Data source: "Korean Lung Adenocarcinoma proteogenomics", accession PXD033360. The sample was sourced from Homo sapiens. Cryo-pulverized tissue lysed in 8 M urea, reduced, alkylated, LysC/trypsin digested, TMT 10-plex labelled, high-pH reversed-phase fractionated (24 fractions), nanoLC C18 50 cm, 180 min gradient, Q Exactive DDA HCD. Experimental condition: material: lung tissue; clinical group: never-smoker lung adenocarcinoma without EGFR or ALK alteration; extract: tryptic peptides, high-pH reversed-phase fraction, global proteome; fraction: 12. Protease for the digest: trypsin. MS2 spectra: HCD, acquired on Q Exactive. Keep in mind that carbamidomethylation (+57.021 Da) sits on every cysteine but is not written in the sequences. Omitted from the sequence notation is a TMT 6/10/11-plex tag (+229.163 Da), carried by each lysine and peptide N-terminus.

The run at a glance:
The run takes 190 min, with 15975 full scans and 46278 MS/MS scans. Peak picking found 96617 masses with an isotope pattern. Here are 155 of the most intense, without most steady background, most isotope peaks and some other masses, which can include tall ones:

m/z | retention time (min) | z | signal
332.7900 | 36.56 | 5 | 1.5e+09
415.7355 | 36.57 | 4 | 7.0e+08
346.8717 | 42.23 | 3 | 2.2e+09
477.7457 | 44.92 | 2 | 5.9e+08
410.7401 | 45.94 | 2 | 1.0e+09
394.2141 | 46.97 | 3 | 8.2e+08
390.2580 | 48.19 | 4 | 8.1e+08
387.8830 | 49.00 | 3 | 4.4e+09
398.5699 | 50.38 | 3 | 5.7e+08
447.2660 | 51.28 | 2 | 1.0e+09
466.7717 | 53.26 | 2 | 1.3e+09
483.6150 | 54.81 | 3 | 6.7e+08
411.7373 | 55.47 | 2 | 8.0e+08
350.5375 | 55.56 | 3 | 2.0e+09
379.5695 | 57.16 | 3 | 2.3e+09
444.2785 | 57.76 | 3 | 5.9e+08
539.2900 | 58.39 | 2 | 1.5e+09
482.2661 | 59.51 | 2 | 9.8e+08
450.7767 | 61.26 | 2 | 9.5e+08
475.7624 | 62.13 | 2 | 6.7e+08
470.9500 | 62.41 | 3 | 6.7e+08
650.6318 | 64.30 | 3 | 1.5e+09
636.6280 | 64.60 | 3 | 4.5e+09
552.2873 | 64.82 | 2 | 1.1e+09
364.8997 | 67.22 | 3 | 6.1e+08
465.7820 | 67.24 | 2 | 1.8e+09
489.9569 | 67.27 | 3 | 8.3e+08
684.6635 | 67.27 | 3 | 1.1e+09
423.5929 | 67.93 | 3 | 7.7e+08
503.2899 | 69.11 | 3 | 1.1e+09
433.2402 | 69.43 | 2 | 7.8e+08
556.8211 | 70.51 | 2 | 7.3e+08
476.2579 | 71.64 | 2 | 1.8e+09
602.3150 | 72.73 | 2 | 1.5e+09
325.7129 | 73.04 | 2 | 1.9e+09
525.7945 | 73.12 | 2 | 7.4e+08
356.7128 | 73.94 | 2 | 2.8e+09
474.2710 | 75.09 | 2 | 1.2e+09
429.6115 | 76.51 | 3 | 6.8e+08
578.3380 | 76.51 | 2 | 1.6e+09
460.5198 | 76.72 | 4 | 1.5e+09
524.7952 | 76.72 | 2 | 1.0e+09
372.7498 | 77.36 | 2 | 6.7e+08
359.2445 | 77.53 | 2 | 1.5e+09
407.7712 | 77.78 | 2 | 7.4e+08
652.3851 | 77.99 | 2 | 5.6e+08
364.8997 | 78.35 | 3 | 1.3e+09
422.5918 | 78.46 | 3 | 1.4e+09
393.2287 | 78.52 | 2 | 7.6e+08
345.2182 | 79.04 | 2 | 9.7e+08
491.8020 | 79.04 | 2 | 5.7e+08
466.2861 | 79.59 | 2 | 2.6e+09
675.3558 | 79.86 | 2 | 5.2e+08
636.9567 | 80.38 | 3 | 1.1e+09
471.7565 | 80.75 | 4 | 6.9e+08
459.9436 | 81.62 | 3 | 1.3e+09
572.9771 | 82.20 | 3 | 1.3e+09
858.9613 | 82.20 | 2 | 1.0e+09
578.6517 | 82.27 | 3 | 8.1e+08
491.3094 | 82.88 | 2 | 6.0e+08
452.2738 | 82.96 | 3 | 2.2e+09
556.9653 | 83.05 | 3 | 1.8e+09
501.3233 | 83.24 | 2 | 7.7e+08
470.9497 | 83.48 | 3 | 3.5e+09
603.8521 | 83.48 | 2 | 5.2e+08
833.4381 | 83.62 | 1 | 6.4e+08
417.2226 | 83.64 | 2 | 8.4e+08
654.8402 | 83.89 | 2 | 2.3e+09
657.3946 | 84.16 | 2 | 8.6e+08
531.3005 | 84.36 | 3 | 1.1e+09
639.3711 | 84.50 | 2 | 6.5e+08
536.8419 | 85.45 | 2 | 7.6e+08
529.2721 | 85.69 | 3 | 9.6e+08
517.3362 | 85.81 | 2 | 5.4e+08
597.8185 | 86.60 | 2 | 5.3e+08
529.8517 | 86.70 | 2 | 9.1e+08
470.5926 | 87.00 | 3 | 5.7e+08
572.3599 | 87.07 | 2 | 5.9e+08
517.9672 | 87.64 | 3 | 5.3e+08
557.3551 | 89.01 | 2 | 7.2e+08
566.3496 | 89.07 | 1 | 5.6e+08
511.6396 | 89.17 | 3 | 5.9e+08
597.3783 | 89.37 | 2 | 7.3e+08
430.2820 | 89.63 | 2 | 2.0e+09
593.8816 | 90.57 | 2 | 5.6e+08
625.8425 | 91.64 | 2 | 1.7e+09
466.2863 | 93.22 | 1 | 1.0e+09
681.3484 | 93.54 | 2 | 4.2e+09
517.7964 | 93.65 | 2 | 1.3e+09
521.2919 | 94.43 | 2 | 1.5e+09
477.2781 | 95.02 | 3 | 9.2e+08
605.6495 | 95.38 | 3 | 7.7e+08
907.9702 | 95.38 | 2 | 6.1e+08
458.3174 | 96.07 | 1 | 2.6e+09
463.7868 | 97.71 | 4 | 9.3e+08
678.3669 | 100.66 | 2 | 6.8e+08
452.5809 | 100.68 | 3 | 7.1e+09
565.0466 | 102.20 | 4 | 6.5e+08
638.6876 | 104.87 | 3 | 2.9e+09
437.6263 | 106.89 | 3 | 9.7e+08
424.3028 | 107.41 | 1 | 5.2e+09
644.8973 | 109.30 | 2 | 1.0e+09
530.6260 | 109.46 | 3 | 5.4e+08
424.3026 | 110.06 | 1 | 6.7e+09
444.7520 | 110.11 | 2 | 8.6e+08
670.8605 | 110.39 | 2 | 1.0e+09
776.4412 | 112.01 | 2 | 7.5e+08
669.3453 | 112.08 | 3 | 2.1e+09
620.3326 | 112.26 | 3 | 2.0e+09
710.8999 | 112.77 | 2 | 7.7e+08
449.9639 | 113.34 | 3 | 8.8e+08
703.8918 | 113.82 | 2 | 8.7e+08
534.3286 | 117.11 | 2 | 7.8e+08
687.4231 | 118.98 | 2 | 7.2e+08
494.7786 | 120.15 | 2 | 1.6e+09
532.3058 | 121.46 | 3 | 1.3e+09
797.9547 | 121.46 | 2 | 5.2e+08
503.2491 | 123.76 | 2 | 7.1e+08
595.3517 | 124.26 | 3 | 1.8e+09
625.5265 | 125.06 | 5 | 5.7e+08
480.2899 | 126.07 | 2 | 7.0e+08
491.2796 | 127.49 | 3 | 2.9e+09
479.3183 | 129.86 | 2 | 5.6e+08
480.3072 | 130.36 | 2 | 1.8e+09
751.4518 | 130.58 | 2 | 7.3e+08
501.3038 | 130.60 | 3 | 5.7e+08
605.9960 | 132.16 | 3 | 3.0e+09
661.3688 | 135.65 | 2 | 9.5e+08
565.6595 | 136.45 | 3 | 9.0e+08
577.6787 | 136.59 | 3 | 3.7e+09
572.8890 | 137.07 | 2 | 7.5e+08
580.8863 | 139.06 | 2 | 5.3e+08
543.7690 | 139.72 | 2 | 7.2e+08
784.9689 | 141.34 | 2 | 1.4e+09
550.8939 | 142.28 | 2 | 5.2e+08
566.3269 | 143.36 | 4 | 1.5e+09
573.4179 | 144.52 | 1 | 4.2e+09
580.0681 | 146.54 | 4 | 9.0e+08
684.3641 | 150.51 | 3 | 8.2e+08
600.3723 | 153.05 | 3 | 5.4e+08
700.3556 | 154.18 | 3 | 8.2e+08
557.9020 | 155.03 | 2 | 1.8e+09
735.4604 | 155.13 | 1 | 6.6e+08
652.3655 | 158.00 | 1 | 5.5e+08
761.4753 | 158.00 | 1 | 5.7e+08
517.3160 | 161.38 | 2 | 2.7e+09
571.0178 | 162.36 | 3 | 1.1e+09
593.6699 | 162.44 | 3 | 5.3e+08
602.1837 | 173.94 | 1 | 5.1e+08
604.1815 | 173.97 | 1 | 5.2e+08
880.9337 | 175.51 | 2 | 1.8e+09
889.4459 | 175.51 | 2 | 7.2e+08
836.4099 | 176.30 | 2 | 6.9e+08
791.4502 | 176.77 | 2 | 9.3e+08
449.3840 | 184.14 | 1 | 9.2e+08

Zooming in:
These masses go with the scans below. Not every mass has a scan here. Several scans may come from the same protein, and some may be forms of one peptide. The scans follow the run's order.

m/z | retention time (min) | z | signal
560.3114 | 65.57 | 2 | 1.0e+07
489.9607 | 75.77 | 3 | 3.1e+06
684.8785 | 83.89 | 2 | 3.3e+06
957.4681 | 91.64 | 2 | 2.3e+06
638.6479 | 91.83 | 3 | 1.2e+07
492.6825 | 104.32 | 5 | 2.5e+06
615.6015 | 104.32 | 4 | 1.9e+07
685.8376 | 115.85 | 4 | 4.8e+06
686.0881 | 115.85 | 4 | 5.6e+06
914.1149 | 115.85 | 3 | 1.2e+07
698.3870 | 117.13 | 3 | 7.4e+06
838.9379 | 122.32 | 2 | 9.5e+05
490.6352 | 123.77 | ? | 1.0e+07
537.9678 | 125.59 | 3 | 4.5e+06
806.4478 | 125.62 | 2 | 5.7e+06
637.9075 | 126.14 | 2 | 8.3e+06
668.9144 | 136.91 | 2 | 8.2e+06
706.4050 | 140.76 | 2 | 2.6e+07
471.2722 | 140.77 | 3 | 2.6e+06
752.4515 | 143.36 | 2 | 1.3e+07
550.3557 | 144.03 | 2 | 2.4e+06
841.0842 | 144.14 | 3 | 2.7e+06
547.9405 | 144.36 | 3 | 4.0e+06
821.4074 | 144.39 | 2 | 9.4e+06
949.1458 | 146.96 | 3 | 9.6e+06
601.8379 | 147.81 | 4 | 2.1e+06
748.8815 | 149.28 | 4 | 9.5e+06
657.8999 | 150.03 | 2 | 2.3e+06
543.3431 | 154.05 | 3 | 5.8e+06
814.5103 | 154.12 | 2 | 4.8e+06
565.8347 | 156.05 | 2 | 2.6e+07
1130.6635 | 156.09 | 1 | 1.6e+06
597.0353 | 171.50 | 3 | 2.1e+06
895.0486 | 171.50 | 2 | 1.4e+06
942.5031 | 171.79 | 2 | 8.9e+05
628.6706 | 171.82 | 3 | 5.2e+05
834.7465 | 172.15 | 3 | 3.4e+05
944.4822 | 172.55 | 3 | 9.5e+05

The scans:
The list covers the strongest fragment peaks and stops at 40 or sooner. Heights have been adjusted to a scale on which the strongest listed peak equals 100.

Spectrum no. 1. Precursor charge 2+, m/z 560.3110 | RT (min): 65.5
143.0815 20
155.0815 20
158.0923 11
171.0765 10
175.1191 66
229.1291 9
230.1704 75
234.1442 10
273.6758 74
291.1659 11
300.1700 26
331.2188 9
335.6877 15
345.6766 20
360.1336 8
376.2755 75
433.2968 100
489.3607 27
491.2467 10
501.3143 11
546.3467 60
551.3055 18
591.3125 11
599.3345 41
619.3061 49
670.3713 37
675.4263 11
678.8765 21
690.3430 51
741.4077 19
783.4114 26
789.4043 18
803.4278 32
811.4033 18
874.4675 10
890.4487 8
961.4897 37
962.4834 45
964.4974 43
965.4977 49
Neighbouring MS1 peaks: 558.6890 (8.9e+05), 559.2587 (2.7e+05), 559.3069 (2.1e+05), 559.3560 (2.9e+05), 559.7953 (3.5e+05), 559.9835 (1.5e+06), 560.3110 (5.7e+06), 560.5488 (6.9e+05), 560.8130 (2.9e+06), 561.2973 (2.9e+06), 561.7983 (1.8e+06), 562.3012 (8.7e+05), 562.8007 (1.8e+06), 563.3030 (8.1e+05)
Fragment annotation: [(175.1191, "y1"), (501.3143, "y5"), (789.4043, "y7"), (331.2188, "b1"), (491.2467, "b2"), (619.3061, "b3"), (690.3430, "b4"), (803.4278, "b5"), (874.4675, "b6"), (158.0923, "y1-NH3"), (229.1291, "y2-NH3"), (300.1700, "y3-NH3"), (591.3125, "a3"), (551.3055, "prec-H2O(2+)"), (360.1336, "internal CQA"), (230.1704, "whole tag")]
Possible sequences:
- TCQALAAR - 99%

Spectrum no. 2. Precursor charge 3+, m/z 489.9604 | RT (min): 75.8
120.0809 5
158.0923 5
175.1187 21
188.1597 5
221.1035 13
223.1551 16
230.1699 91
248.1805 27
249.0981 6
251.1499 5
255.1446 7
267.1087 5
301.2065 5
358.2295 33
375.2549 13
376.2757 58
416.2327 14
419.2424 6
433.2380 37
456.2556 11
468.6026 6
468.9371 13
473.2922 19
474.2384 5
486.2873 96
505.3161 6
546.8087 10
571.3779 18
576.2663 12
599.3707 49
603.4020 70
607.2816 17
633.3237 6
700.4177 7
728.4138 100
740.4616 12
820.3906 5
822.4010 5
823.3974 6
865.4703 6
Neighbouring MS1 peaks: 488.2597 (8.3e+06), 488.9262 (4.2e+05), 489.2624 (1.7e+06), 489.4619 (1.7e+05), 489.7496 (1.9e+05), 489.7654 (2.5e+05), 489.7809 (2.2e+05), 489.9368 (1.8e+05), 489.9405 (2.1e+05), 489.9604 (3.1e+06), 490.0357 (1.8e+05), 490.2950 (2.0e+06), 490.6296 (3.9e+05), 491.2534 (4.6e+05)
Fragment annotation: [(376.2757, "y1"), (603.4020, "y3"), (740.4616, "y4"), (358.2295, "b1"), (486.2873, "b2"), (599.3707, "b3"), (728.4138, "b4"), (865.4703, "b5"), (433.2380, "b5(2+)"), (546.8087, "b7(2+)"), (473.2922, "y2-NH3"), (571.3779, "a3"), (700.4177, "a4"), (223.1551, "internal HL-CO"), (249.0981, "internal EH-H2O"), (251.1499, "internal HL"), (267.1087, "internal EH"), (230.1699, "whole tag")]
Possible sequences:
- QQIEHLNK - 99%

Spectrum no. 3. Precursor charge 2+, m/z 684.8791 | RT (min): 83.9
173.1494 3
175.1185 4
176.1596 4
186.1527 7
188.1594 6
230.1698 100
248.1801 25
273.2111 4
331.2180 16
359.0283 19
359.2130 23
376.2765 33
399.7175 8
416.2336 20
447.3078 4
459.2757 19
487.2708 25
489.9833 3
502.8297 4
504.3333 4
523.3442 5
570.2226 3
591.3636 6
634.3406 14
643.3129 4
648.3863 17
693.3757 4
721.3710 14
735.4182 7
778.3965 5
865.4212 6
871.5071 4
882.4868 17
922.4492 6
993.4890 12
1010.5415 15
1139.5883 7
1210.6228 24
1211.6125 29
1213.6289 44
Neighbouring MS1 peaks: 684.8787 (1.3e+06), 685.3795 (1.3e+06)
Fragment annotation: [(376.2765, "y1"), (447.3078, "y2"), (504.3333, "y3"), (591.3636, "y4"), (648.3863, "y5"), (735.4182, "y6"), (882.4868, "y7"), (1010.5415, "y9"), (359.2130, "b1"), (416.2336, "b2"), (487.2708, "b3"), (634.3406, "b4"), (721.3710, "b5"), (778.3965, "b6"), (865.4212, "b7"), (922.4492, "b8"), (993.4890, "b9"), (331.2180, "a1"), (459.2757, "a3"), (693.3757, "a5"), (230.1698, "whole tag")]
Possible sequences:
- EGAFSGSGAK - 99%

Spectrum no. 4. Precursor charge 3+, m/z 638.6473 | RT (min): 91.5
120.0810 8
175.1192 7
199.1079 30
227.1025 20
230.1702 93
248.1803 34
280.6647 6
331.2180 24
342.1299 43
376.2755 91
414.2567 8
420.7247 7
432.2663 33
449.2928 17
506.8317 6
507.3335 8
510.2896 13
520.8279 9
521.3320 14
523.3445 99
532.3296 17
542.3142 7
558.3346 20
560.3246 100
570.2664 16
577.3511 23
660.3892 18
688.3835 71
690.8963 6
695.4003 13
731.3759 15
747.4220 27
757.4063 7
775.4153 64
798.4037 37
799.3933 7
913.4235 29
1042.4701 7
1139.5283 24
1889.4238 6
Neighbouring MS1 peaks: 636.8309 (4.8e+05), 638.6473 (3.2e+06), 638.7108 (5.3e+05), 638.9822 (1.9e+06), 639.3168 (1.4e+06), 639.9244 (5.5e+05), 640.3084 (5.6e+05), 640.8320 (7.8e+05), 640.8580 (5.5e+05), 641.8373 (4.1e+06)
Fragment annotation: [(376.2755, "y1"), (523.3445, "y2"), (798.4037, "y4"), (913.4235, "y5"), (1042.4701, "y6"), (1139.5283, "y7"), (570.2664, "y7(2+)"), (331.2180, "b1"), (432.2663, "b2"), (560.3246, "b3"), (688.3835, "b4"), (775.4153, "b5"), (414.2567, "b2-H2O"), (542.3142, "b3-H2O"), (757.4063, "b5-H2O"), (532.3296, "a3"), (660.3892, "a4"), (747.4220, "a5"), (199.1079, "internal PE-CO"), (227.1025, "internal PE"), (342.1299, "internal PED"), (120.0810, "imm F"), (230.1702, "whole tag")]
Possible sequences:
- TTQQSPEDCDFK - 99%

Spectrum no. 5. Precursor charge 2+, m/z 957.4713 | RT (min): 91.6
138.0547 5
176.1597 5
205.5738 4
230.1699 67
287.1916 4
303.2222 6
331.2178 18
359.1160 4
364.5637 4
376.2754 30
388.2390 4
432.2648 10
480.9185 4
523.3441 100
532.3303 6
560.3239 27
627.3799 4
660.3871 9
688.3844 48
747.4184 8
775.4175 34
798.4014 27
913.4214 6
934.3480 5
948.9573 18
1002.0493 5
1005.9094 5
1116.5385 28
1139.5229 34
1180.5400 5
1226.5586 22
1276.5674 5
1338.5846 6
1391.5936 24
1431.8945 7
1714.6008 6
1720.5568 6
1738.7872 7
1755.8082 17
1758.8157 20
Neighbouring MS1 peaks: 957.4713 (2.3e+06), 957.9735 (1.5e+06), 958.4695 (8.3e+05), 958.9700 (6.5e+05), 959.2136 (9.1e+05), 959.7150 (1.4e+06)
The same neutral mass as scan 4, in a different charge state and at about the same time. The peaks in common include scan 4's b3, b4, b5, y1, y2, y4, y5 and y7.
Fragment annotation: [(376.2754, "y1"), (523.3441, "y2"), (798.4014, "y4"), (913.4214, "y5"), (1139.5229, "y7"), (1226.5586, "y8"), (331.2178, "b1"), (432.2648, "b2"), (560.3239, "b3"), (688.3844, "b4"), (775.4175, "b5"), (1116.5385, "b8"), (1276.5674, "b9"), (1391.5936, "b10"), (303.2222, "a1"), (532.3303, "a3"), (660.3871, "a4"), (747.4184, "a5"), (948.9573, "prec-NH3(2+)"), (230.1699, "whole tag")]
Possible sequences:
- TTQQSPEDCDFK - 99%

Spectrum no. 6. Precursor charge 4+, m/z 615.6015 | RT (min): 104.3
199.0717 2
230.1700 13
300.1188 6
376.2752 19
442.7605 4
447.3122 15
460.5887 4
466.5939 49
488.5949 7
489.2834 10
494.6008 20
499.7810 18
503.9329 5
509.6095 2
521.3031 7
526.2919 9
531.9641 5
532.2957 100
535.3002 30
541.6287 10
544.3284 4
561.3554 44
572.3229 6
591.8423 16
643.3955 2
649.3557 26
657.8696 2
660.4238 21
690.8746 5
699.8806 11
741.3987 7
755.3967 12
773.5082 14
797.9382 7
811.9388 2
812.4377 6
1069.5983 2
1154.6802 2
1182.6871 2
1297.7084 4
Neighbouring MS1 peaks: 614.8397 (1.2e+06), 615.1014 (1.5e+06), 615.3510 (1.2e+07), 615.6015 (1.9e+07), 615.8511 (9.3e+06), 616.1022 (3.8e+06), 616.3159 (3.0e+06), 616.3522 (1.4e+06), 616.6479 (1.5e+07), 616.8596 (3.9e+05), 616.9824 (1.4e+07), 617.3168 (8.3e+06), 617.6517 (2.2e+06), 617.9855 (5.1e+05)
Fragment annotation: [(376.2752, "y1"), (447.3122, "y2"), (561.3554, "y3"), (660.4238, "y4"), (773.5082, "y5"), (442.7605, "b5(2+)"), (499.7810, "b6(2+)"), (1069.5983, "b7"), (535.3002, "b7(2+)"), (1182.6871, "b8"), (591.8423, "b8(2+)"), (1297.7084, "b9"), (649.3557, "b9(2+)"), (544.3284, "y3-NH3"), (643.3955, "y4-NH3"), (526.2919, "b7-H2O(2+)"), (1154.6802, "a8"), (230.1700, "whole tag")]
Possible sequences:
- RLQEQNAIDM[Oxidation]EIIVNAK - 90%

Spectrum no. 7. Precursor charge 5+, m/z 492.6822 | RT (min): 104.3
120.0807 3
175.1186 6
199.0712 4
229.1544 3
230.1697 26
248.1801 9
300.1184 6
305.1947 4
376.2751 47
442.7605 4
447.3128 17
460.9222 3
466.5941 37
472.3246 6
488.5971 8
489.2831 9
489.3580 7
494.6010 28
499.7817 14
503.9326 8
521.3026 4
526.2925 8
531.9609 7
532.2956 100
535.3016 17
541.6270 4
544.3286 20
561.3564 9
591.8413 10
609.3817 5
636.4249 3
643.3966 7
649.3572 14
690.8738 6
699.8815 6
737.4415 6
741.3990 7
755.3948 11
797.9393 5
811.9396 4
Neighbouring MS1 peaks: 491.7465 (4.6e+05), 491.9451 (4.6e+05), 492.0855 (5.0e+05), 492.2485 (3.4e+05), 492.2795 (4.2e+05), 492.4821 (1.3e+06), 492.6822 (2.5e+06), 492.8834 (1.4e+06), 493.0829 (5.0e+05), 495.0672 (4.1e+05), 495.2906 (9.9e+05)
The same neutral mass as scan 6, in a different charge state and at about the same time. The peaks in common include scan 6's b5(2+), b6(2+), b7(2+), b8(2+), b9(2+), y1, y2 and y3.
Fragment annotation: [(376.2751, "y1"), (447.3128, "y2"), (561.3564, "y3"), (442.7605, "b5(2+)"), (499.7817, "b6(2+)"), (535.3016, "b7(2+)"), (591.8413, "b8(2+)"), (649.3572, "b9(2+)"), (544.3286, "y3-NH3"), (643.3966, "y4-NH3"), (526.2925, "b7-H2O(2+)"), (230.1697, "whole tag")]
Possible sequences:
- RLQEQNAIDM[Oxidation]EIIVNAK - 90%

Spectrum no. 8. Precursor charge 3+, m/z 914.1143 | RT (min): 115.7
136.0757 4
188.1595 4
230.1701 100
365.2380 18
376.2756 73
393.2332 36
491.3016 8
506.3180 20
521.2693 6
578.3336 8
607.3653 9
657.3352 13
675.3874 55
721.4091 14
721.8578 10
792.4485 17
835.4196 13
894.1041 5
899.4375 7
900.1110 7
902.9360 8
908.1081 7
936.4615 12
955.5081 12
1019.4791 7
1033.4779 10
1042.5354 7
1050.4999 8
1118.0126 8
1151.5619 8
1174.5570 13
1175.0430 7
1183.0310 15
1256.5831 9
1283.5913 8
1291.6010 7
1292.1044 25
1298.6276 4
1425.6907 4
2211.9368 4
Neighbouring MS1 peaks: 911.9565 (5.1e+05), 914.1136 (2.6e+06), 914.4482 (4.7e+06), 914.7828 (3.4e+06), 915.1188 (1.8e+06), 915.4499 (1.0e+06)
Fragment annotation: [(376.2756, "y1"), (491.3016, "y2"), (578.3336, "y3"), (675.3874, "y4"), (835.4196, "y5"), (936.4615, "y6"), (1050.4999, "y7"), (1151.5619, "y8"), (1298.6276, "y9"), (1118.0126, "y17(2+)"), (1174.5570, "y18(2+)"), (393.2332, "b1"), (506.3180, "b2"), (607.3653, "b3"), (721.4091, "b4"), (792.4485, "b5"), (955.5081, "b6"), (1042.5354, "b7"), (657.3352, "b9(2+)"), (721.8578, "b10(2+)"), (902.9360, "b13(2+)"), (1033.4779, "b15(2+)"), (1183.0310, "b18(2+)"), (1425.6907, "b10-NH3"), (365.2380, "a1"), (908.1081, "prec-H2O(3+)"), (136.0757, "imm Y"), (230.1701, "whole tag")]
Possible sequences:
- YLTNAYSRDEFTNTCPSDK - 99%

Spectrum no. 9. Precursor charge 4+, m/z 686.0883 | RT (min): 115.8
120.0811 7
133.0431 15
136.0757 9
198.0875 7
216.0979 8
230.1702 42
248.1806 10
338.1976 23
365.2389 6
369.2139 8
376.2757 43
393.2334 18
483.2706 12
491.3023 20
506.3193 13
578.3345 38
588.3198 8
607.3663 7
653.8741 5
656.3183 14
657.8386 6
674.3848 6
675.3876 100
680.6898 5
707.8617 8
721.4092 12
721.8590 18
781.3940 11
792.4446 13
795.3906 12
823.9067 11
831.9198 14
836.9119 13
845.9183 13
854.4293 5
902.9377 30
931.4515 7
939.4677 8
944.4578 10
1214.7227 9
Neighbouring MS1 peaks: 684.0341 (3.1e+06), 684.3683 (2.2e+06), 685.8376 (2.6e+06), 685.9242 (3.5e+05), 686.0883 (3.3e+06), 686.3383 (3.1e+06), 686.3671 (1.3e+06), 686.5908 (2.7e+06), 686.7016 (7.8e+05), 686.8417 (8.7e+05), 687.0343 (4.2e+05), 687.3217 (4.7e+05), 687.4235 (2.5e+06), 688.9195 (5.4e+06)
Fragment annotation: [(376.2757, "y1"), (491.3023, "y2"), (578.3345, "y3"), (675.3876, "y4"), (338.1976, "y4(2+)"), (393.2334, "b1"), (506.3193, "b2"), (607.3663, "b3"), (721.4092, "b4"), (792.4446, "b5"), (721.8590, "b10(2+)"), (795.3906, "b11(2+)"), (845.9183, "b12(2+)"), (902.9377, "b13(2+)"), (836.9119, "b12-H2O(2+)"), (944.4578, "b14-H2O(2+)"), (365.2389, "a1"), (198.0875, "internal TN-H2O"), (216.0979, "internal TN"), (120.0811, "imm F"), (133.0431, "imm C(cam)"), (136.0757, "imm Y"), (230.1702, "whole tag")]
Possible sequences:
- YLTNAYSRDEFTNTCPSDK as its M+1 isotope - 99%

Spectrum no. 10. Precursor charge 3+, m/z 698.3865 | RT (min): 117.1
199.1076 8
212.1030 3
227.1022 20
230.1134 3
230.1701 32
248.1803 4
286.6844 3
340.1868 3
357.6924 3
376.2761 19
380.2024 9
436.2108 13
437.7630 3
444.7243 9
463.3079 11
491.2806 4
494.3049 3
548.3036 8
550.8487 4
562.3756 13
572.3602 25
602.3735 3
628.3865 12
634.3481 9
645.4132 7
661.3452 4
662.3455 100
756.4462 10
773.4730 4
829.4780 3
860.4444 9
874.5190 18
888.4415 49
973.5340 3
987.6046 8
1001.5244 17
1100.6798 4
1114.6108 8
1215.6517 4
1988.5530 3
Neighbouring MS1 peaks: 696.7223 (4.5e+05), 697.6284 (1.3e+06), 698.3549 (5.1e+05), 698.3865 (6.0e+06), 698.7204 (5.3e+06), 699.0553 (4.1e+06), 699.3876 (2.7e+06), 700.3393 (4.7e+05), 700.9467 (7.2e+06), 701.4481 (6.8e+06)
Fragment annotation: none
Possible sequences: unknown

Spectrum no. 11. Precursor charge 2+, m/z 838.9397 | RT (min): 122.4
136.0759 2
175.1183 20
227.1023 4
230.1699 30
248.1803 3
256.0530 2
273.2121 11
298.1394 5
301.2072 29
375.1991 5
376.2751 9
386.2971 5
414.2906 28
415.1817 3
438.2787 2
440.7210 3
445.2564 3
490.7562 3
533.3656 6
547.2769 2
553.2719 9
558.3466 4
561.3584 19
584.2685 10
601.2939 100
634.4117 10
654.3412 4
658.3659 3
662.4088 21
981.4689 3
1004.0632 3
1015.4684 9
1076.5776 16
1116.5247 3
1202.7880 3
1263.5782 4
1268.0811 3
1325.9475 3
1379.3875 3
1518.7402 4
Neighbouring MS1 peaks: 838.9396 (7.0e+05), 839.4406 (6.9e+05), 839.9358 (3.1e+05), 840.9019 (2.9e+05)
Fragment annotation: [(175.1183, "y1"), (375.1991, "y3"), (601.2939, "y5"), (1015.4684, "y9"), (1116.5247, "y10"), (1263.5782, "y11"), (301.2072, "b1"), (414.2906, "b2"), (561.3584, "b3"), (662.4088, "b4"), (1076.5776, "b8"), (584.2685, "y5-NH3"), (273.2121, "a1"), (386.2971, "a2"), (533.3656, "a3"), (634.4117, "a4"), (227.1023, "internal PE"), (298.1394, "internal PEA"), (415.1817, "internal PTTD"), (230.1699, "whole tag")]
Possible sequences:
- ALFTPTTDPEAER - 99%

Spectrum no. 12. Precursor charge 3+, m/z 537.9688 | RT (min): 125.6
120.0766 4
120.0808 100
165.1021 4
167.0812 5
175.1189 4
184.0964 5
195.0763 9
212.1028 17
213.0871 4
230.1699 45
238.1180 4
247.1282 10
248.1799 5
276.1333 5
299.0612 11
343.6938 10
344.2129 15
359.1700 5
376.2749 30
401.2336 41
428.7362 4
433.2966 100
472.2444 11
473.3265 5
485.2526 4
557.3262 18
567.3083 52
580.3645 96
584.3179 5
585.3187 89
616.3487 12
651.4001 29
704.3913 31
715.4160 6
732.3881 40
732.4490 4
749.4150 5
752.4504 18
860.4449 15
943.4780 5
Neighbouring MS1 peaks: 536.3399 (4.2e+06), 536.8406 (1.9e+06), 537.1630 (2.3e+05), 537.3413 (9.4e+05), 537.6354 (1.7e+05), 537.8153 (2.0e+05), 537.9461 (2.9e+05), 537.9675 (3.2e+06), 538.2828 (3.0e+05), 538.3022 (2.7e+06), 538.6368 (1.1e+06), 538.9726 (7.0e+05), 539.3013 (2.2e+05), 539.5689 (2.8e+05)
Fragment annotation: [(376.2749, "y1"), (433.2966, "y2"), (580.3645, "y3"), (651.4001, "y4"), (752.4504, "y5"), (344.2129, "b1"), (401.2336, "b2"), (585.3187, "b4"), (732.3881, "b5"), (860.4449, "b6"), (567.3083, "b4-H2O"), (943.4780, "b7-H2O"), (557.3262, "a4"), (704.3913, "a5"), (276.1333, "internal FQ"), (120.0808, "imm F"), (230.1699, "whole tag")]
Possible sequences:
- NGPSFQTAFGK - 99%

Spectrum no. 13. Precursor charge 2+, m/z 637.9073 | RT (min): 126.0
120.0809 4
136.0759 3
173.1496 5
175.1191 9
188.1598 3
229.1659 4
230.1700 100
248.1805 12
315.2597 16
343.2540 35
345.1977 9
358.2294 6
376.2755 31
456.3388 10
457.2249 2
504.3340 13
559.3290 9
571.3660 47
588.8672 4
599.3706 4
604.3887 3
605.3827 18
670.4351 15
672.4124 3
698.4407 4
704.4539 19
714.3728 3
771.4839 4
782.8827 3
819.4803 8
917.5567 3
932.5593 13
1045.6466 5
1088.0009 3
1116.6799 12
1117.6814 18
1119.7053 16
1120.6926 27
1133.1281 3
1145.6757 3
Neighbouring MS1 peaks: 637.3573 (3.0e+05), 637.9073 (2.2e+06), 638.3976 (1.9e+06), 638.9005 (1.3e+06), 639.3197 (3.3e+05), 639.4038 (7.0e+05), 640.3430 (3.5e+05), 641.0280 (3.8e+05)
Fragment annotation: [(376.2755, "y1"), (504.3340, "y2"), (605.3827, "y3"), (704.4539, "y4"), (819.4803, "y5"), (932.5593, "y6"), (343.2540, "b1"), (456.3388, "b2"), (571.3660, "b3"), (670.4351, "b4"), (771.4839, "b5"), (315.2597, "a1"), (230.1700, "whole tag")]
Possible sequences:
- LLDVTQK - 99%

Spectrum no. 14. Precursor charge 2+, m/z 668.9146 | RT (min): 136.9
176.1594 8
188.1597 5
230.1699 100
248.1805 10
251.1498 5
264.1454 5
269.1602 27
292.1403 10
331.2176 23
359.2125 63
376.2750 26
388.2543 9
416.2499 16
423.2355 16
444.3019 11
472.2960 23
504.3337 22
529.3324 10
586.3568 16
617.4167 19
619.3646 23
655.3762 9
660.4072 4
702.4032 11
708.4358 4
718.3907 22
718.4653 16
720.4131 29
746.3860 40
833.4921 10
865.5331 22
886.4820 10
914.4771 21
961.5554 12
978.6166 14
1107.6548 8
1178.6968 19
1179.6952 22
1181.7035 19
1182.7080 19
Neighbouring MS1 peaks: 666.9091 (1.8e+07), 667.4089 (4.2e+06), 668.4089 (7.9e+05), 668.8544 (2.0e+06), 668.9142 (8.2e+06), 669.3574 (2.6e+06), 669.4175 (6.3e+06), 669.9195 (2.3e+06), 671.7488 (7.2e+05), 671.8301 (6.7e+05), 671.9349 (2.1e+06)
Fragment annotation: [(376.2750, "y1"), (504.3337, "y2"), (617.4167, "y3"), (718.4653, "y4"), (865.5331, "y5"), (978.6166, "y6"), (359.2125, "b1"), (472.2960, "b2"), (619.3646, "b3"), (720.4131, "b4"), (833.4921, "b5"), (961.5554, "b6"), (702.4032, "b4-H2O"), (331.2176, "a1"), (444.3019, "a2"), (660.4072, "prec-NH3(2+)"), (230.1699, "whole tag")]
Possible sequences:
- EIFTLQK - 99%

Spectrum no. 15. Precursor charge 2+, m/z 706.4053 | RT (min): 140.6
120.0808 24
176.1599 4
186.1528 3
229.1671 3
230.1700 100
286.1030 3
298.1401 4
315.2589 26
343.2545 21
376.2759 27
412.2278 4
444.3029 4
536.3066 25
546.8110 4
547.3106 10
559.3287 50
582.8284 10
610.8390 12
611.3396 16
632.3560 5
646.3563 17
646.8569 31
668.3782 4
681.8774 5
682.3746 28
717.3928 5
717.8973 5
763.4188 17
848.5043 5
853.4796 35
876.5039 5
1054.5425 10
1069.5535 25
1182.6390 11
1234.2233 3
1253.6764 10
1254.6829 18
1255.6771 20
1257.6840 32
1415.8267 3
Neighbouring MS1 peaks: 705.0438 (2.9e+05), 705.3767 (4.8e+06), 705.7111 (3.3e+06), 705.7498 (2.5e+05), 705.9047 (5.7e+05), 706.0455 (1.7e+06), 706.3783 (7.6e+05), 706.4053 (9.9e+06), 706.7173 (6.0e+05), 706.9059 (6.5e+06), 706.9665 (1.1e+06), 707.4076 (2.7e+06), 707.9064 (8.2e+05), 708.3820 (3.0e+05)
Fragment annotation: [(376.2759, "y1"), (536.3066, "y2"), (853.4796, "y5"), (1069.5535, "y7"), (343.2545, "b1"), (444.3029, "b2"), (559.3287, "b3"), (763.4188, "b5"), (876.5039, "b6"), (315.2589, "a1"), (848.5043, "a6"), (120.0808, "imm F"), (230.1700, "whole tag")]
Possible sequences:
- ITDFGLCK - 80%
- LTDFGLCK - 20%

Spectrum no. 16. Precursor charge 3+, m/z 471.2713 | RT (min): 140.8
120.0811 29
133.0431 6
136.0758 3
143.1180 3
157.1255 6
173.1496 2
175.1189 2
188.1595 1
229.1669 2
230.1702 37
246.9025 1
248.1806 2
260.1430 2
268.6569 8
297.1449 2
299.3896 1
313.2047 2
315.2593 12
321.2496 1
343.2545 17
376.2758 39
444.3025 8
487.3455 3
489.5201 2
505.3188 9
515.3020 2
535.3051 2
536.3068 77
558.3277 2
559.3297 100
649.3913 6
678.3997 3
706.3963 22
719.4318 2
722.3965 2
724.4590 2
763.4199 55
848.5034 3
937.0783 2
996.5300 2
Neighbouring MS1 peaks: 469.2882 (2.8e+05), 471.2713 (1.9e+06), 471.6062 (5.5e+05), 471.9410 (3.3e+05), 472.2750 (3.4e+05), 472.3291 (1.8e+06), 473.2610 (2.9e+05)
Fragment annotation: [(376.2758, "y1"), (536.3068, "y2"), (268.6569, "y2(2+)"), (649.3913, "y3"), (343.2545, "b1"), (444.3025, "b2"), (559.3297, "b3"), (706.3963, "b4"), (763.4199, "b5"), (260.1430, "y2-NH3(2+)"), (315.2593, "a1"), (678.3997, "a4"), (120.0811, "imm F"), (133.0431, "imm C(cam)"), (230.1702, "whole tag")]
Possible sequences:
- ITDFGLCK - 80%
- LTDFGLCK - 20%

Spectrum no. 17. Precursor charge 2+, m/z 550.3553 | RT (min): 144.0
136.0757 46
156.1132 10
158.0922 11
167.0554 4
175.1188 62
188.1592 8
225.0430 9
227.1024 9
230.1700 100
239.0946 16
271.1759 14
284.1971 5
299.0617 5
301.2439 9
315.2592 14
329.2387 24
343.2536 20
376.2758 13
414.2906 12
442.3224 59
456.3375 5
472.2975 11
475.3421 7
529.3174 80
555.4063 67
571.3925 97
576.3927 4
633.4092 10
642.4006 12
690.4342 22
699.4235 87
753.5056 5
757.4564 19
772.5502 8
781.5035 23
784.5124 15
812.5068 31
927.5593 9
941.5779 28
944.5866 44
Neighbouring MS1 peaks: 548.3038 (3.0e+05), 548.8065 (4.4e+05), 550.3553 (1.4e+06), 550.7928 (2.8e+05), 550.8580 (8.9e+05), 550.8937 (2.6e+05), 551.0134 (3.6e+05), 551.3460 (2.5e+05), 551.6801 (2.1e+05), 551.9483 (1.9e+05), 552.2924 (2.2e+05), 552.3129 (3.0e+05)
Fragment annotation: [(175.1188, "y1"), (571.3925, "y5"), (757.4564, "y7"), (343.2536, "b1"), (414.2906, "b2"), (529.3174, "b3"), (642.4006, "b4"), (699.4235, "b5"), (812.5068, "b6"), (158.0922, "y1-NH3"), (271.1759, "y2-NH3"), (315.2592, "a1"), (784.5124, "a6"), (284.1971, "internal LGL"), (230.1700, "whole tag")]
Possible sequences:
- IADLGLIR - 99%

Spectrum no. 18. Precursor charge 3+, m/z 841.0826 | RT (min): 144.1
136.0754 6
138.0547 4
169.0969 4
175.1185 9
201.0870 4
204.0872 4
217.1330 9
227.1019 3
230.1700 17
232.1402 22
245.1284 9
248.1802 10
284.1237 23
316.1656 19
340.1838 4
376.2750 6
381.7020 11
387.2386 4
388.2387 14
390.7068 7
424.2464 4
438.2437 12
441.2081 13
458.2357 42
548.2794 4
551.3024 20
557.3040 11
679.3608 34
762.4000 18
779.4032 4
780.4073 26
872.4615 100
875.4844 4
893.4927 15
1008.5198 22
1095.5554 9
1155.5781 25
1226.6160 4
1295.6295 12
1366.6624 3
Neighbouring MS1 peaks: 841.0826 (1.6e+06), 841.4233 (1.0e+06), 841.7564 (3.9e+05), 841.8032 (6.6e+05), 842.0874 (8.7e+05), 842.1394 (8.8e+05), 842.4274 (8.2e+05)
Fragment annotation: [(175.1185, "y1"), (232.1402, "y2"), (458.2357, "y4"), (557.3040, "y5"), (872.4615, "y8"), (1155.5781, "y11"), (1226.6160, "y12"), (388.2387, "b2"), (551.3024, "b3"), (679.3608, "b4"), (780.4073, "b5"), (893.4927, "b6"), (1008.5198, "b7"), (1095.5554, "b8"), (1295.6295, "b10"), (1366.6624, "b11"), (441.2081, "y4-NH3"), (762.4000, "b5-H2O"), (875.4844, "b6-H2O"), (169.0969, "internal AP"), (201.0870, "internal AE"), (217.1330, "internal PF-CO"), (227.1019, "internal PE"), (245.1284, "internal PF"), (284.1237, "internal PAD"), (316.1656, "internal PFA"), (136.0754, "imm Y"), (230.1700, "whole tag")]
Possible sequences:
- SAYQTIDSAEAPADPFAVPEGR - 99%

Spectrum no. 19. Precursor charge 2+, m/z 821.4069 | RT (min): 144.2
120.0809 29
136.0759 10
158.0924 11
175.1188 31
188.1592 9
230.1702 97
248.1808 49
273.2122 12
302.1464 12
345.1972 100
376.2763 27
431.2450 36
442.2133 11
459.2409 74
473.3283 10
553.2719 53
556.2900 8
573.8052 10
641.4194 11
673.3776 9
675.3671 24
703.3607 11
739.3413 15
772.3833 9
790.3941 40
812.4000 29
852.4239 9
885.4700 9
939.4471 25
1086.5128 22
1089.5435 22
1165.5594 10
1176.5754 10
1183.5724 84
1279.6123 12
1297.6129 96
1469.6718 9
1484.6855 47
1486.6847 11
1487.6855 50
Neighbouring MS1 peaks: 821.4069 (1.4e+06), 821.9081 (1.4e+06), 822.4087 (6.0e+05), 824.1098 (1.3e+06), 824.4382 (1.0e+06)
Fragment annotation: [(175.1188, "y1"), (553.2719, "y5"), (739.3413, "y7"), (852.4239, "y8"), (939.4471, "y9"), (1086.5128, "y10"), (1183.5724, "y11"), (1297.6129, "y12"), (345.1972, "b1"), (459.2409, "b2"), (556.2900, "b3"), (703.3607, "b4"), (790.3941, "b5"), (1089.5435, "b8"), (1176.5754, "b9"), (158.0924, "y1-NH3"), (302.1464, "y3-NH3"), (1165.5594, "y11-H2O"), (1279.6123, "y12-H2O"), (442.2133, "b2-NH3"), (772.3833, "b5-H2O"), (885.4700, "b6-H2O"), (431.2450, "a2"), (675.3671, "a4"), (812.4000, "prec-H2O(2+)"), (120.0809, "imm F"), (230.1702, "whole tag")]
Possible sequences:
- DNPFSLGESFGSR - 99%

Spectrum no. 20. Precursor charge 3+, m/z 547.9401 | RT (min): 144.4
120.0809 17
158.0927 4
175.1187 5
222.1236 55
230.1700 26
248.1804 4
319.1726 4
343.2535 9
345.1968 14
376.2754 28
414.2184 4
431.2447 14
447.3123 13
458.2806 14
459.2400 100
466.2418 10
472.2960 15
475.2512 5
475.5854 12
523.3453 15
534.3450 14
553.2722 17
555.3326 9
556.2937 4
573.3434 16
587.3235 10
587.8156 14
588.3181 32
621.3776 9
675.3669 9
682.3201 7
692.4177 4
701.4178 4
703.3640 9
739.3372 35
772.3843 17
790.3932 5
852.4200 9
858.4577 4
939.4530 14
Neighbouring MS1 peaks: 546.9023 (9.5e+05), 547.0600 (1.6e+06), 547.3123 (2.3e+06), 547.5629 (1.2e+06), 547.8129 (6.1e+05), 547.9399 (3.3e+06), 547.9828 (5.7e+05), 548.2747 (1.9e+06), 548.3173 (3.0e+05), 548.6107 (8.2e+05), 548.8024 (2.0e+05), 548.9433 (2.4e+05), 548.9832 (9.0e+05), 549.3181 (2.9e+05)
Same neutral mass as scan 19, in a different charge state and at about the same time. Shared peaks include scan 19's b3, b4, b5, y1, y5, y7, y8 and y9.
Fragment annotation: [(175.1187, "y1"), (319.1726, "y3"), (466.2418, "y4"), (553.2722, "y5"), (682.3201, "y6"), (739.3372, "y7"), (852.4200, "y8"), (939.4530, "y9"), (345.1968, "b1"), (459.2400, "b2"), (556.2937, "b3"), (703.3640, "b4"), (790.3932, "b5"), (158.0927, "y1-NH3"), (772.3843, "b5-H2O"), (431.2447, "a2"), (675.3669, "a4"), (120.0809, "imm F"), (230.1700, "whole tag")]
Possible sequences:
- DNPFSLGESFGSR - 99%

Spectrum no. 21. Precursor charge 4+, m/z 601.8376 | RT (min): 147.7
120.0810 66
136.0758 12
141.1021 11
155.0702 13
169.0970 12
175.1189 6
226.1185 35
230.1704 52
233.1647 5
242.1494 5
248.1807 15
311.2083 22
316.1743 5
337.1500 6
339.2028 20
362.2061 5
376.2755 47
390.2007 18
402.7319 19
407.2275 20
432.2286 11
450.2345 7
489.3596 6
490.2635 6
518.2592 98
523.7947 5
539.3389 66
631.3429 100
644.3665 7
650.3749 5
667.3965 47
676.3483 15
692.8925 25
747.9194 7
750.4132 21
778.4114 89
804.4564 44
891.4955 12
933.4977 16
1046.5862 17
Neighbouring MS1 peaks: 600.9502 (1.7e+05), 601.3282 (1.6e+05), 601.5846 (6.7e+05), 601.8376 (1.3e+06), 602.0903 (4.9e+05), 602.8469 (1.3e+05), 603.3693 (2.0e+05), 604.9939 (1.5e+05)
Fragment annotation: [(376.2755, "y1"), (539.3389, "y2"), (667.3965, "y3"), (804.4564, "y4"), (402.7319, "y4(2+)"), (933.4977, "y5"), (1046.5862, "y6"), (523.7947, "y6(2+)"), (644.3665, "y9(2+)"), (692.8925, "y10(2+)"), (390.2007, "b1"), (518.2592, "b2"), (631.3429, "b3"), (778.4114, "b4"), (891.4955, "b5"), (650.3749, "y3-NH3"), (747.9194, "y11-H2O(2+)"), (362.2061, "a1"), (490.2635, "a2"), (750.4132, "a4"), (141.1021, "internal PA-CO"), (169.0970, "internal PA"), (226.1185, "internal QP"), (242.1494, "internal QL"), (339.2028, "internal IQP"), (120.0810, "imm F"), (136.0758, "imm Y"), (230.1704, "whole tag")]
Possible sequences:
- CQLFIQPAGILEHQYK as its M+1 isotope - 99%

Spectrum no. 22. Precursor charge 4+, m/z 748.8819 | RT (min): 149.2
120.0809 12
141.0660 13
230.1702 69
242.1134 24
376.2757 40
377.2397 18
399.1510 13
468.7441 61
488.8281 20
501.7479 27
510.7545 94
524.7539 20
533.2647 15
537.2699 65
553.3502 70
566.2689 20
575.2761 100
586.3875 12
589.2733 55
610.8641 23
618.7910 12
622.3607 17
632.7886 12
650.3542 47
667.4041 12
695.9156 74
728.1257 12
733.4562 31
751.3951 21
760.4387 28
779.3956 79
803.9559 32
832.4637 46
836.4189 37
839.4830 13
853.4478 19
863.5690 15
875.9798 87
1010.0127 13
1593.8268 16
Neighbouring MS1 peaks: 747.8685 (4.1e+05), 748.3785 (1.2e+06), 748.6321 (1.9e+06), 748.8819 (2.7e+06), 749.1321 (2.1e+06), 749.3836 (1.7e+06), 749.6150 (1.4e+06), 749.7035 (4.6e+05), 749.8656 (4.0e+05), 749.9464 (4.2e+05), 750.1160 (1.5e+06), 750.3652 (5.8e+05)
Fragment annotation: [(376.2757, "y1"), (863.5690, "y5"), (488.8281, "y6(2+)"), (553.3502, "y7(2+)"), (610.8641, "y8(2+)"), (667.4041, "y9(2+)"), (695.9156, "y10(2+)"), (760.4387, "y11(2+)"), (803.9559, "y12(2+)"), (832.4637, "y13(2+)"), (875.9798, "y14(2+)"), (377.2397, "b1"), (537.2699, "b2"), (650.3542, "b3"), (779.3956, "b4"), (836.4189, "b5"), (586.3875, "y3-NH3"), (733.4562, "y4-NH3"), (622.3607, "a3"), (120.0809, "imm F"), (230.1702, "whole tag")]
Possible sequences:
- FCLEGM[Oxidation]EESGSEGLDELIFARK as its M+1 isotope - 90%

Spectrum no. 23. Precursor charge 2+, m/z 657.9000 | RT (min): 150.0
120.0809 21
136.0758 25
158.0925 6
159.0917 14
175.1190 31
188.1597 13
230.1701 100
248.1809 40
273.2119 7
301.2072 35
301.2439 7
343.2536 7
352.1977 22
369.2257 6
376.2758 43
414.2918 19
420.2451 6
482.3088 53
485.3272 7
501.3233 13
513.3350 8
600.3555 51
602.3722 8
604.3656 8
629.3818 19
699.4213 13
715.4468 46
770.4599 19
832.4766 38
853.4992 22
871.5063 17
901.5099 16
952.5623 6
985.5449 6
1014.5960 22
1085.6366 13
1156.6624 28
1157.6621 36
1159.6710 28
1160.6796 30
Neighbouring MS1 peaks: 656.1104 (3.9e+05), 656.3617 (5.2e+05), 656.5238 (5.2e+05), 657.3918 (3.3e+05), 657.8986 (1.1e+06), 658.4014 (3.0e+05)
Fragment annotation: [(175.1190, "y1"), (715.4468, "y7"), (901.5099, "y9"), (1014.5960, "y10"), (301.2072, "b1"), (414.2918, "b2"), (485.3272, "b3"), (600.3555, "b4"), (699.4213, "b5"), (770.4599, "b6"), (871.5063, "b7"), (158.0925, "y1-NH3"), (853.4992, "b7-H2O"), (952.5623, "b8-H2O"), (273.2119, "a1"), (230.1701, "whole tag")]
Possible sequences:
- ALADVATVLGR - 99%

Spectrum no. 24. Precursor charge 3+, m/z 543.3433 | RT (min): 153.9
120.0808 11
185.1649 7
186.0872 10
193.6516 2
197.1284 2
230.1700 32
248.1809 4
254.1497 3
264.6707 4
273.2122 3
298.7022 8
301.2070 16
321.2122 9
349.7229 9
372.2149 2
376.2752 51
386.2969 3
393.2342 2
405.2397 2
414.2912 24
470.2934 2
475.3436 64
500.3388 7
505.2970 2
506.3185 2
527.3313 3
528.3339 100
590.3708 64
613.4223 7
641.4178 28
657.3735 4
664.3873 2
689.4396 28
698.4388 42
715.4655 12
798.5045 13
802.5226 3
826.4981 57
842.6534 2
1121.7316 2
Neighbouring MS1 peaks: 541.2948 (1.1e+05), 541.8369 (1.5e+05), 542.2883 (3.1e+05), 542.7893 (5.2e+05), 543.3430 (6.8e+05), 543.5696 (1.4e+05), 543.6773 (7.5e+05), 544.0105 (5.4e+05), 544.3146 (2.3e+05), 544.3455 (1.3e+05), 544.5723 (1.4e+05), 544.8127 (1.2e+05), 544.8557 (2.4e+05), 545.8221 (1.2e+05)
Fragment annotation: [(376.2752, "y1"), (475.3436, "y2"), (590.3708, "y3"), (689.4396, "y4"), (802.5226, "y5"), (301.2070, "b1"), (414.2912, "b2"), (528.3339, "b3"), (641.4178, "b4"), (698.4388, "b5"), (826.4981, "b6"), (273.2122, "a1"), (386.2969, "a2"), (500.3388, "a3"), (613.4223, "a4"), (798.5045, "a6"), (186.0872, "internal GQ"), (230.1700, "whole tag")]
Possible sequences:
- AINIGQLVDVK - 99%

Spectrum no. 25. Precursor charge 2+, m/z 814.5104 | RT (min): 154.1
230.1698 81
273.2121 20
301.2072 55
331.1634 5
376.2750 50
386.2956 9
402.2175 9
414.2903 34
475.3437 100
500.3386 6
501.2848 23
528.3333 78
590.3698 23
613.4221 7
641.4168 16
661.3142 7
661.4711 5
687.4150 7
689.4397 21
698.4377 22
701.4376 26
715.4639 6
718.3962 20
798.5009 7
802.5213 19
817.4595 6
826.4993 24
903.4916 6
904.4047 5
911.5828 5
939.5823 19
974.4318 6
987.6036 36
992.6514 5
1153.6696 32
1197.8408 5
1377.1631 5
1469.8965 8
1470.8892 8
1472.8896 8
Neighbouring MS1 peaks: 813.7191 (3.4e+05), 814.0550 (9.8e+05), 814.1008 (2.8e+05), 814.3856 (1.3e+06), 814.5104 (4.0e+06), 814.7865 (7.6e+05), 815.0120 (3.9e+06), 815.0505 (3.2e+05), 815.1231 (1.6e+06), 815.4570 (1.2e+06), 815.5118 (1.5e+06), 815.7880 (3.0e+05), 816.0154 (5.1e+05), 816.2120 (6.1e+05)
The same neutral mass as scan 24, in a different charge state and at about the same time. The peaks in common include scan 24's b4, b5, b6, y1, y2, y3, y4 and y5.
Fragment annotation: [(376.2750, "y1"), (475.3437, "y2"), (590.3698, "y3"), (689.4397, "y4"), (802.5213, "y5"), (987.6036, "y7"), (301.2072, "b1"), (414.2903, "b2"), (528.3333, "b3"), (641.4168, "b4"), (698.4377, "b5"), (826.4993, "b6"), (939.5823, "b7"), (1153.6696, "b9"), (273.2121, "a1"), (386.2956, "a2"), (500.3386, "a3"), (613.4221, "a4"), (798.5009, "a6"), (911.5828, "a7"), (230.1698, "whole tag")]
Possible sequences:
- AINIGQLVDVK - 99%

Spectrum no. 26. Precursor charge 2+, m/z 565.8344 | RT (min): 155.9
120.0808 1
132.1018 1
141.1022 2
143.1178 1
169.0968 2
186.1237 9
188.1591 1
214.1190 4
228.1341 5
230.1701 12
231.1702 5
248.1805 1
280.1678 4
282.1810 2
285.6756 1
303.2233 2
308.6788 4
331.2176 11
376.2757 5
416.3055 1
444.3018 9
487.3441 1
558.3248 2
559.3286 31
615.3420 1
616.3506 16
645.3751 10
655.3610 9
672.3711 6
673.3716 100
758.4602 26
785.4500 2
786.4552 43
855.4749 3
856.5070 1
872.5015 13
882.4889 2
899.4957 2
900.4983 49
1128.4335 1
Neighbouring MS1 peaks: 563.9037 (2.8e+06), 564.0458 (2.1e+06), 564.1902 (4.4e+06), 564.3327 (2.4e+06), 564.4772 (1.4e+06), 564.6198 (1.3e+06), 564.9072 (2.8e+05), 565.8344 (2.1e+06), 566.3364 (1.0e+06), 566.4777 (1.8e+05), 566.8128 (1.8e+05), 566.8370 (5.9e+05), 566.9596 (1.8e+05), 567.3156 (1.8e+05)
Fragment annotation: [(132.1018, "y1"), (231.1702, "y2"), (331.2176, "b1"), (444.3018, "b2"), (559.3286, "b3"), (616.3506, "b4"), (673.3716, "b5"), (786.4552, "b6"), (900.4983, "b7"), (655.3610, "b5-H2O"), (882.4889, "b7-H2O"), (303.2233, "a1"), (416.3055, "a2"), (645.3751, "a5"), (758.4602, "a6"), (872.5015, "a7"), (186.1237, "internal NV-CO"), (214.1190, "internal NV"), (228.1341, "internal LN"), (230.1701, "whole tag")]
Possible sequences:
- TLDGGLNVI - 99%

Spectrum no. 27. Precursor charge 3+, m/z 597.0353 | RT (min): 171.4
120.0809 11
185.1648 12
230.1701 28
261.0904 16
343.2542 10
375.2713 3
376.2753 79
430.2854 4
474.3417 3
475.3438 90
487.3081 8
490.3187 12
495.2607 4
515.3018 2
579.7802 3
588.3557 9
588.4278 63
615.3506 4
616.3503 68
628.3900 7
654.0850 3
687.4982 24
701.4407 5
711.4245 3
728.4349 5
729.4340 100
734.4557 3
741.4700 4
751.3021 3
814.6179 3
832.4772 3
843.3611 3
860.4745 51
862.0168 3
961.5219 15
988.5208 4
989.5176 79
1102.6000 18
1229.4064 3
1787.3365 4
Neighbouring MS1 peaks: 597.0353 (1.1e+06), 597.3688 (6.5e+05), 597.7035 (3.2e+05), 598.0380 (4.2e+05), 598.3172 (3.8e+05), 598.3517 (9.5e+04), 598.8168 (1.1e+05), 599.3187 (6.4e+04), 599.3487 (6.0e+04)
Fragment annotation: [(376.2753, "y1"), (475.3438, "y2"), (588.4278, "y3"), (687.4982, "y4"), (343.2542, "b1"), (430.2854, "b2"), (487.3081, "b3"), (616.3503, "b4"), (729.4340, "b5"), (860.4745, "b6"), (989.5176, "b7"), (1102.6000, "b8"), (711.4245, "b5-H2O"), (588.3557, "a4"), (701.4407, "a5"), (832.4772, "a6"), (961.5219, "a7"), (261.0904, "internal ME"), (230.1701, "whole tag")]
Possible sequences:
- ISGEIMELVLVK - 99%

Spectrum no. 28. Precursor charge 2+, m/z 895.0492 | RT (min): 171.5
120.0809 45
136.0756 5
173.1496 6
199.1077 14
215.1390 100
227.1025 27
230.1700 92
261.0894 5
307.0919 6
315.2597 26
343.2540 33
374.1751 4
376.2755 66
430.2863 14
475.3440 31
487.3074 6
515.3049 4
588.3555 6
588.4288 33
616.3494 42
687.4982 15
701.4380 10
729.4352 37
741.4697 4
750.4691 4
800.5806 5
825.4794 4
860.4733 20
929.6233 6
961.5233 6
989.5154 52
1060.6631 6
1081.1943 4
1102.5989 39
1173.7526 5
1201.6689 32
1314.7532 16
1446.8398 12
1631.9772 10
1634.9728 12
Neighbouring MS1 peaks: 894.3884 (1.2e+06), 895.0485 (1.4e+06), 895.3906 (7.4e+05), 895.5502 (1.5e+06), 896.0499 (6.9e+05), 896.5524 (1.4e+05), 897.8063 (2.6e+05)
Same neutral mass as scan 27, at another charge and at about the same time. Recurring here: that scan's b5, b6, b7, b8, y1, y2, y3 and y4.
Fragment annotation: [(376.2755, "y1"), (475.3440, "y2"), (588.4288, "y3"), (687.4982, "y4"), (800.5806, "y5"), (929.6233, "y6"), (1060.6631, "y7"), (1173.7526, "y8"), (1446.8398, "y11"), (343.2540, "b1"), (430.2863, "b2"), (487.3074, "b3"), (616.3494, "b4"), (729.4352, "b5"), (860.4733, "b6"), (989.5154, "b7"), (1102.5989, "b8"), (1201.6689, "b9"), (1314.7532, "b10"), (315.2597, "a1"), (588.3555, "a4"), (701.4380, "a5"), (961.5233, "a7"), (261.0894, "internal ME"), (374.1751, "internal EIM"), (230.1700, "whole tag")]
Possible sequences:
- ISGEIMELVLVK - 99%

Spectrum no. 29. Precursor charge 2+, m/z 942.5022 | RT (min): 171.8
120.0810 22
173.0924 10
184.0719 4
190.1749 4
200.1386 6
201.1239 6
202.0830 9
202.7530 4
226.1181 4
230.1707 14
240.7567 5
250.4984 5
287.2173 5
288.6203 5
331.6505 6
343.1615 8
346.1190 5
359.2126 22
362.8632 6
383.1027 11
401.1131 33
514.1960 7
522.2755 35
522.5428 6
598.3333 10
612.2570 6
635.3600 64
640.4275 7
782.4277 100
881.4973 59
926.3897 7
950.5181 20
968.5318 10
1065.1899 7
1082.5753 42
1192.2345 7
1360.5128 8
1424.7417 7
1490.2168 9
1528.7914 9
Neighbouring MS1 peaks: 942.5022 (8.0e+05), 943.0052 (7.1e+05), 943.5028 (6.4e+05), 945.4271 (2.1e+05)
Fragment annotation: [(359.2126, "b1"), (522.2755, "b2"), (635.3600, "b3"), (782.4277, "b4"), (881.4973, "b5"), (968.5318, "b6"), (1082.5753, "b7"), (201.1239, "y2-H2O"), (950.5181, "b6-H2O"), (173.0924, "internal AT"), (184.0719, "internal SN-H2O"), (202.0830, "internal SN"), (343.1615, "internal NID"), (120.0810, "imm F"), (230.1707, "whole tag")]
Possible sequences:
- EYIFVSNIDNLGATV - 99%

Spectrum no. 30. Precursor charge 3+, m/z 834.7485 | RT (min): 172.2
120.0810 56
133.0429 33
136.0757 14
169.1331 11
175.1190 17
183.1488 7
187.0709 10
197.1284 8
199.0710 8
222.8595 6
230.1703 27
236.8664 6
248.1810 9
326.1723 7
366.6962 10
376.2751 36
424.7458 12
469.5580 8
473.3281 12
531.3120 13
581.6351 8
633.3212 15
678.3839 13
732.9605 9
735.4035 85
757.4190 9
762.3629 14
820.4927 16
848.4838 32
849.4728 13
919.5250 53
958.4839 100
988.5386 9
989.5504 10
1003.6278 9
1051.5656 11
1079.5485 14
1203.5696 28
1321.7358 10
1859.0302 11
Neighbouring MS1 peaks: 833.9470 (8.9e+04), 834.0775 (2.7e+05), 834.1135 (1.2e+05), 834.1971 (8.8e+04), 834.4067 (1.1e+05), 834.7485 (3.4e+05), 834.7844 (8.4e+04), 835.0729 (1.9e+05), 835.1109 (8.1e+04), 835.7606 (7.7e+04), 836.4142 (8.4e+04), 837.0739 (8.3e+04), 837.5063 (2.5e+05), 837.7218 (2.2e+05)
Fragment annotation: [(175.1190, "y1"), (633.3212, "y5"), (762.3629, "y6"), (958.4839, "y8"), (1203.5696, "y10"), (531.3120, "b3"), (678.3839, "b4"), (735.4035, "b5"), (848.4838, "b6"), (919.5250, "b7"), (1079.5485, "b8"), (820.4927, "a6"), (1051.5656, "a8"), (169.1331, "internal PV-CO"), (197.1284, "internal PV"), (326.1723, "internal PVE"), (120.0810, "imm F"), (133.0429, "imm C(cam)"), (230.1703, "whole tag")]
Possible sequences:
- GPFFGLACFANMPVESELER as its M+2 isotope - 99%

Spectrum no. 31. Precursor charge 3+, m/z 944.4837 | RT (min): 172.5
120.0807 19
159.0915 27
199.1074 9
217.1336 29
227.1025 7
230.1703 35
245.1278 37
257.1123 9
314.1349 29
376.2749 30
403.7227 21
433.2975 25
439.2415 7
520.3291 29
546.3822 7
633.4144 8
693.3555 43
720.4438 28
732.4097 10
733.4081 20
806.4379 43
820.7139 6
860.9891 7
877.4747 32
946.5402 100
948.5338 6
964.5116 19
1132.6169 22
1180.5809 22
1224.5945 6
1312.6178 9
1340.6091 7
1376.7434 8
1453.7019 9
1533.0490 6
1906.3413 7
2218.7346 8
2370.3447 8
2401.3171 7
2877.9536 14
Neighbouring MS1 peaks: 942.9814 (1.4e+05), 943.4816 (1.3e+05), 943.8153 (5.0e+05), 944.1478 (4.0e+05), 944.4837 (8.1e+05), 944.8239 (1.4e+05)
Fragment annotation: [(376.2749, "y1"), (433.2975, "y2"), (520.3291, "y3"), (633.4144, "y4"), (720.4438, "y5"), (946.5402, "y7"), (1132.6169, "y8"), (1376.7434, "y10"), (693.3555, "b3"), (806.4379, "b4"), (877.4747, "b5"), (964.5116, "b6"), (1180.5809, "b8"), (1340.6091, "b9"), (1453.7019, "b10"), (1312.6178, "a9"), (199.1074, "internal PE-CO"), (217.1336, "internal PF-CO"), (227.1025, "internal PE"), (245.1278, "internal PF"), (314.1349, "internal PES"), (120.0807, "imm F"), (159.0915, "imm W"), (230.1703, "whole tag")]
Possible sequences:
- WNYIASSECLPFWPESLSGK as its M+2 isotope - 99%

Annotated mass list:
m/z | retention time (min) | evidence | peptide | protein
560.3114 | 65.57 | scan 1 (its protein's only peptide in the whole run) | TCQALAAR | TRMT61A (rests on one peptide)
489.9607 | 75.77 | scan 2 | QQIEHLNK | UGP2
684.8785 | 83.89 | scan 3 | EGAFSGSGAK | CNDP2
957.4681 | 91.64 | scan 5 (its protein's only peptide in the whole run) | TTQQSPEDCDFK | CAMP (rests on one peptide)
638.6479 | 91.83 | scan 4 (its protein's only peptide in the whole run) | TTQQSPEDCDFK | CAMP (rests on one peptide)
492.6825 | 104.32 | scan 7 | RLQEQNAIDM[Oxidation]EIIVNAK | UGP2
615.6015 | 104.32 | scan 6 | RLQEQNAIDM[Oxidation]EIIVNAK | UGP2
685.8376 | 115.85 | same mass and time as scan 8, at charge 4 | YLTNAYSRDEFTNTCPSDK | CLIC4
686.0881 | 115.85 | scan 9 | YLTNAYSRDEFTNTCPSDK as its M+1 isotope | CLIC4
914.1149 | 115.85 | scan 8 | YLTNAYSRDEFTNTCPSDK | CLIC4
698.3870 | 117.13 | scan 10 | unassigned | -
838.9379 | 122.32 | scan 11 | ALFTPTTDPEAER | VPS13C
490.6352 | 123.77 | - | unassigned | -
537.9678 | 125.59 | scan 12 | NGPSFQTAFGK | VPS13C
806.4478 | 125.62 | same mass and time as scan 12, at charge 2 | NGPSFQTAFGK | VPS13C
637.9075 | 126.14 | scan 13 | LLDVTQK | UACA
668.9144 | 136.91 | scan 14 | EIFTLQK | UACA
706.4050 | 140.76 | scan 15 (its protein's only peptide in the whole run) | ITDFGLCK (I or L uncertain) | AKT1 (or a close relative) (rests on one peptide)
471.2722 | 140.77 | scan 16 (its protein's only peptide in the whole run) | ITDFGLCK (I or L uncertain) | AKT1 (or a close relative) (rests on one peptide)
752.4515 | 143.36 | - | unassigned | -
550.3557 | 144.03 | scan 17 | IADLGLIR | VPS13C
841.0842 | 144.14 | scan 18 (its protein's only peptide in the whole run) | SAYQTIDSAEAPADPFAVPEGR | AGTRAP (rests on one peptide)
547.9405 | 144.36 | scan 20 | DNPFSLGESFGSR | ARFGAP2
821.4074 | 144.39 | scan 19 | DNPFSLGESFGSR | ARFGAP2
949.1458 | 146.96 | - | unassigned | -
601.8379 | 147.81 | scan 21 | CQLFIQPAGILEHQYK as its M+1 isotope | VPS13C
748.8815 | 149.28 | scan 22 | FCLEGM[Oxidation]EESGSEGLDELIFARK as its M+1 isotope | CNDP2
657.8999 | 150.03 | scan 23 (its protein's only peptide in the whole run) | ALADVATVLGR | NCSTN (rests on one peptide)
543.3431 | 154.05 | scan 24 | AINIGQLVDVK | PDCD11
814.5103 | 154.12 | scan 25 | AINIGQLVDVK | PDCD11
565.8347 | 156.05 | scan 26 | TLDGGLNVI | UGP2
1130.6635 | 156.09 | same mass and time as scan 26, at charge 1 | TLDGGLNVI | UGP2
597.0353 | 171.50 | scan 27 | ISGEIMELVLVK | VPS13C
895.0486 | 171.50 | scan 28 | ISGEIMELVLVK | VPS13C
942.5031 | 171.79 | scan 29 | EYIFVSNIDNLGATV | UGP2
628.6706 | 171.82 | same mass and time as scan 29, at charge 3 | EYIFVSNIDNLGATV | UGP2
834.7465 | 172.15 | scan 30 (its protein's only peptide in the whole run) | GPFFGLACFANMPVESELER as its M+2 isotope | DENND11 (rests on one peptide)
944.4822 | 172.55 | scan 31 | WNYIASSECLPFWPESLSGK as its M+2 isotope | VPS13C

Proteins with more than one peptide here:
- Scans 2, 6, 7, 26 and 29: 4 peptides of UTP--glucose-1-phosphate uridylyltransferase (UGP2, Q16851). These scans cover residues 144-151, 245-259 and 341-366 of its 508 residues.
- Scans 3 and 22: 2 peptides of Cytosolic non-specific dipeptidase (CNDP2, Q96KP4). These scans cover residues 160-181 and 320-329 of its 475 residues.
- Scans 11, 12, 17, 21, 27, 28 and 31: 6 peptides of Intermembrane lipid transfer protein VPS13C (VPS13C, Q709C8). These scans cover residues 1001-1011, 1778-1785, 2588-2603, 2706-2717, 2898-2917 and 3282-3294 of its 3753 residues.
- Scans 13 and 14: 2 peptides of Uveal autoantigen with coiled-coil domains and ankyrin repeats (UACA, Q9BZF9). These scans cover residues 768-774 and 1036-1042 of its 1416 residues.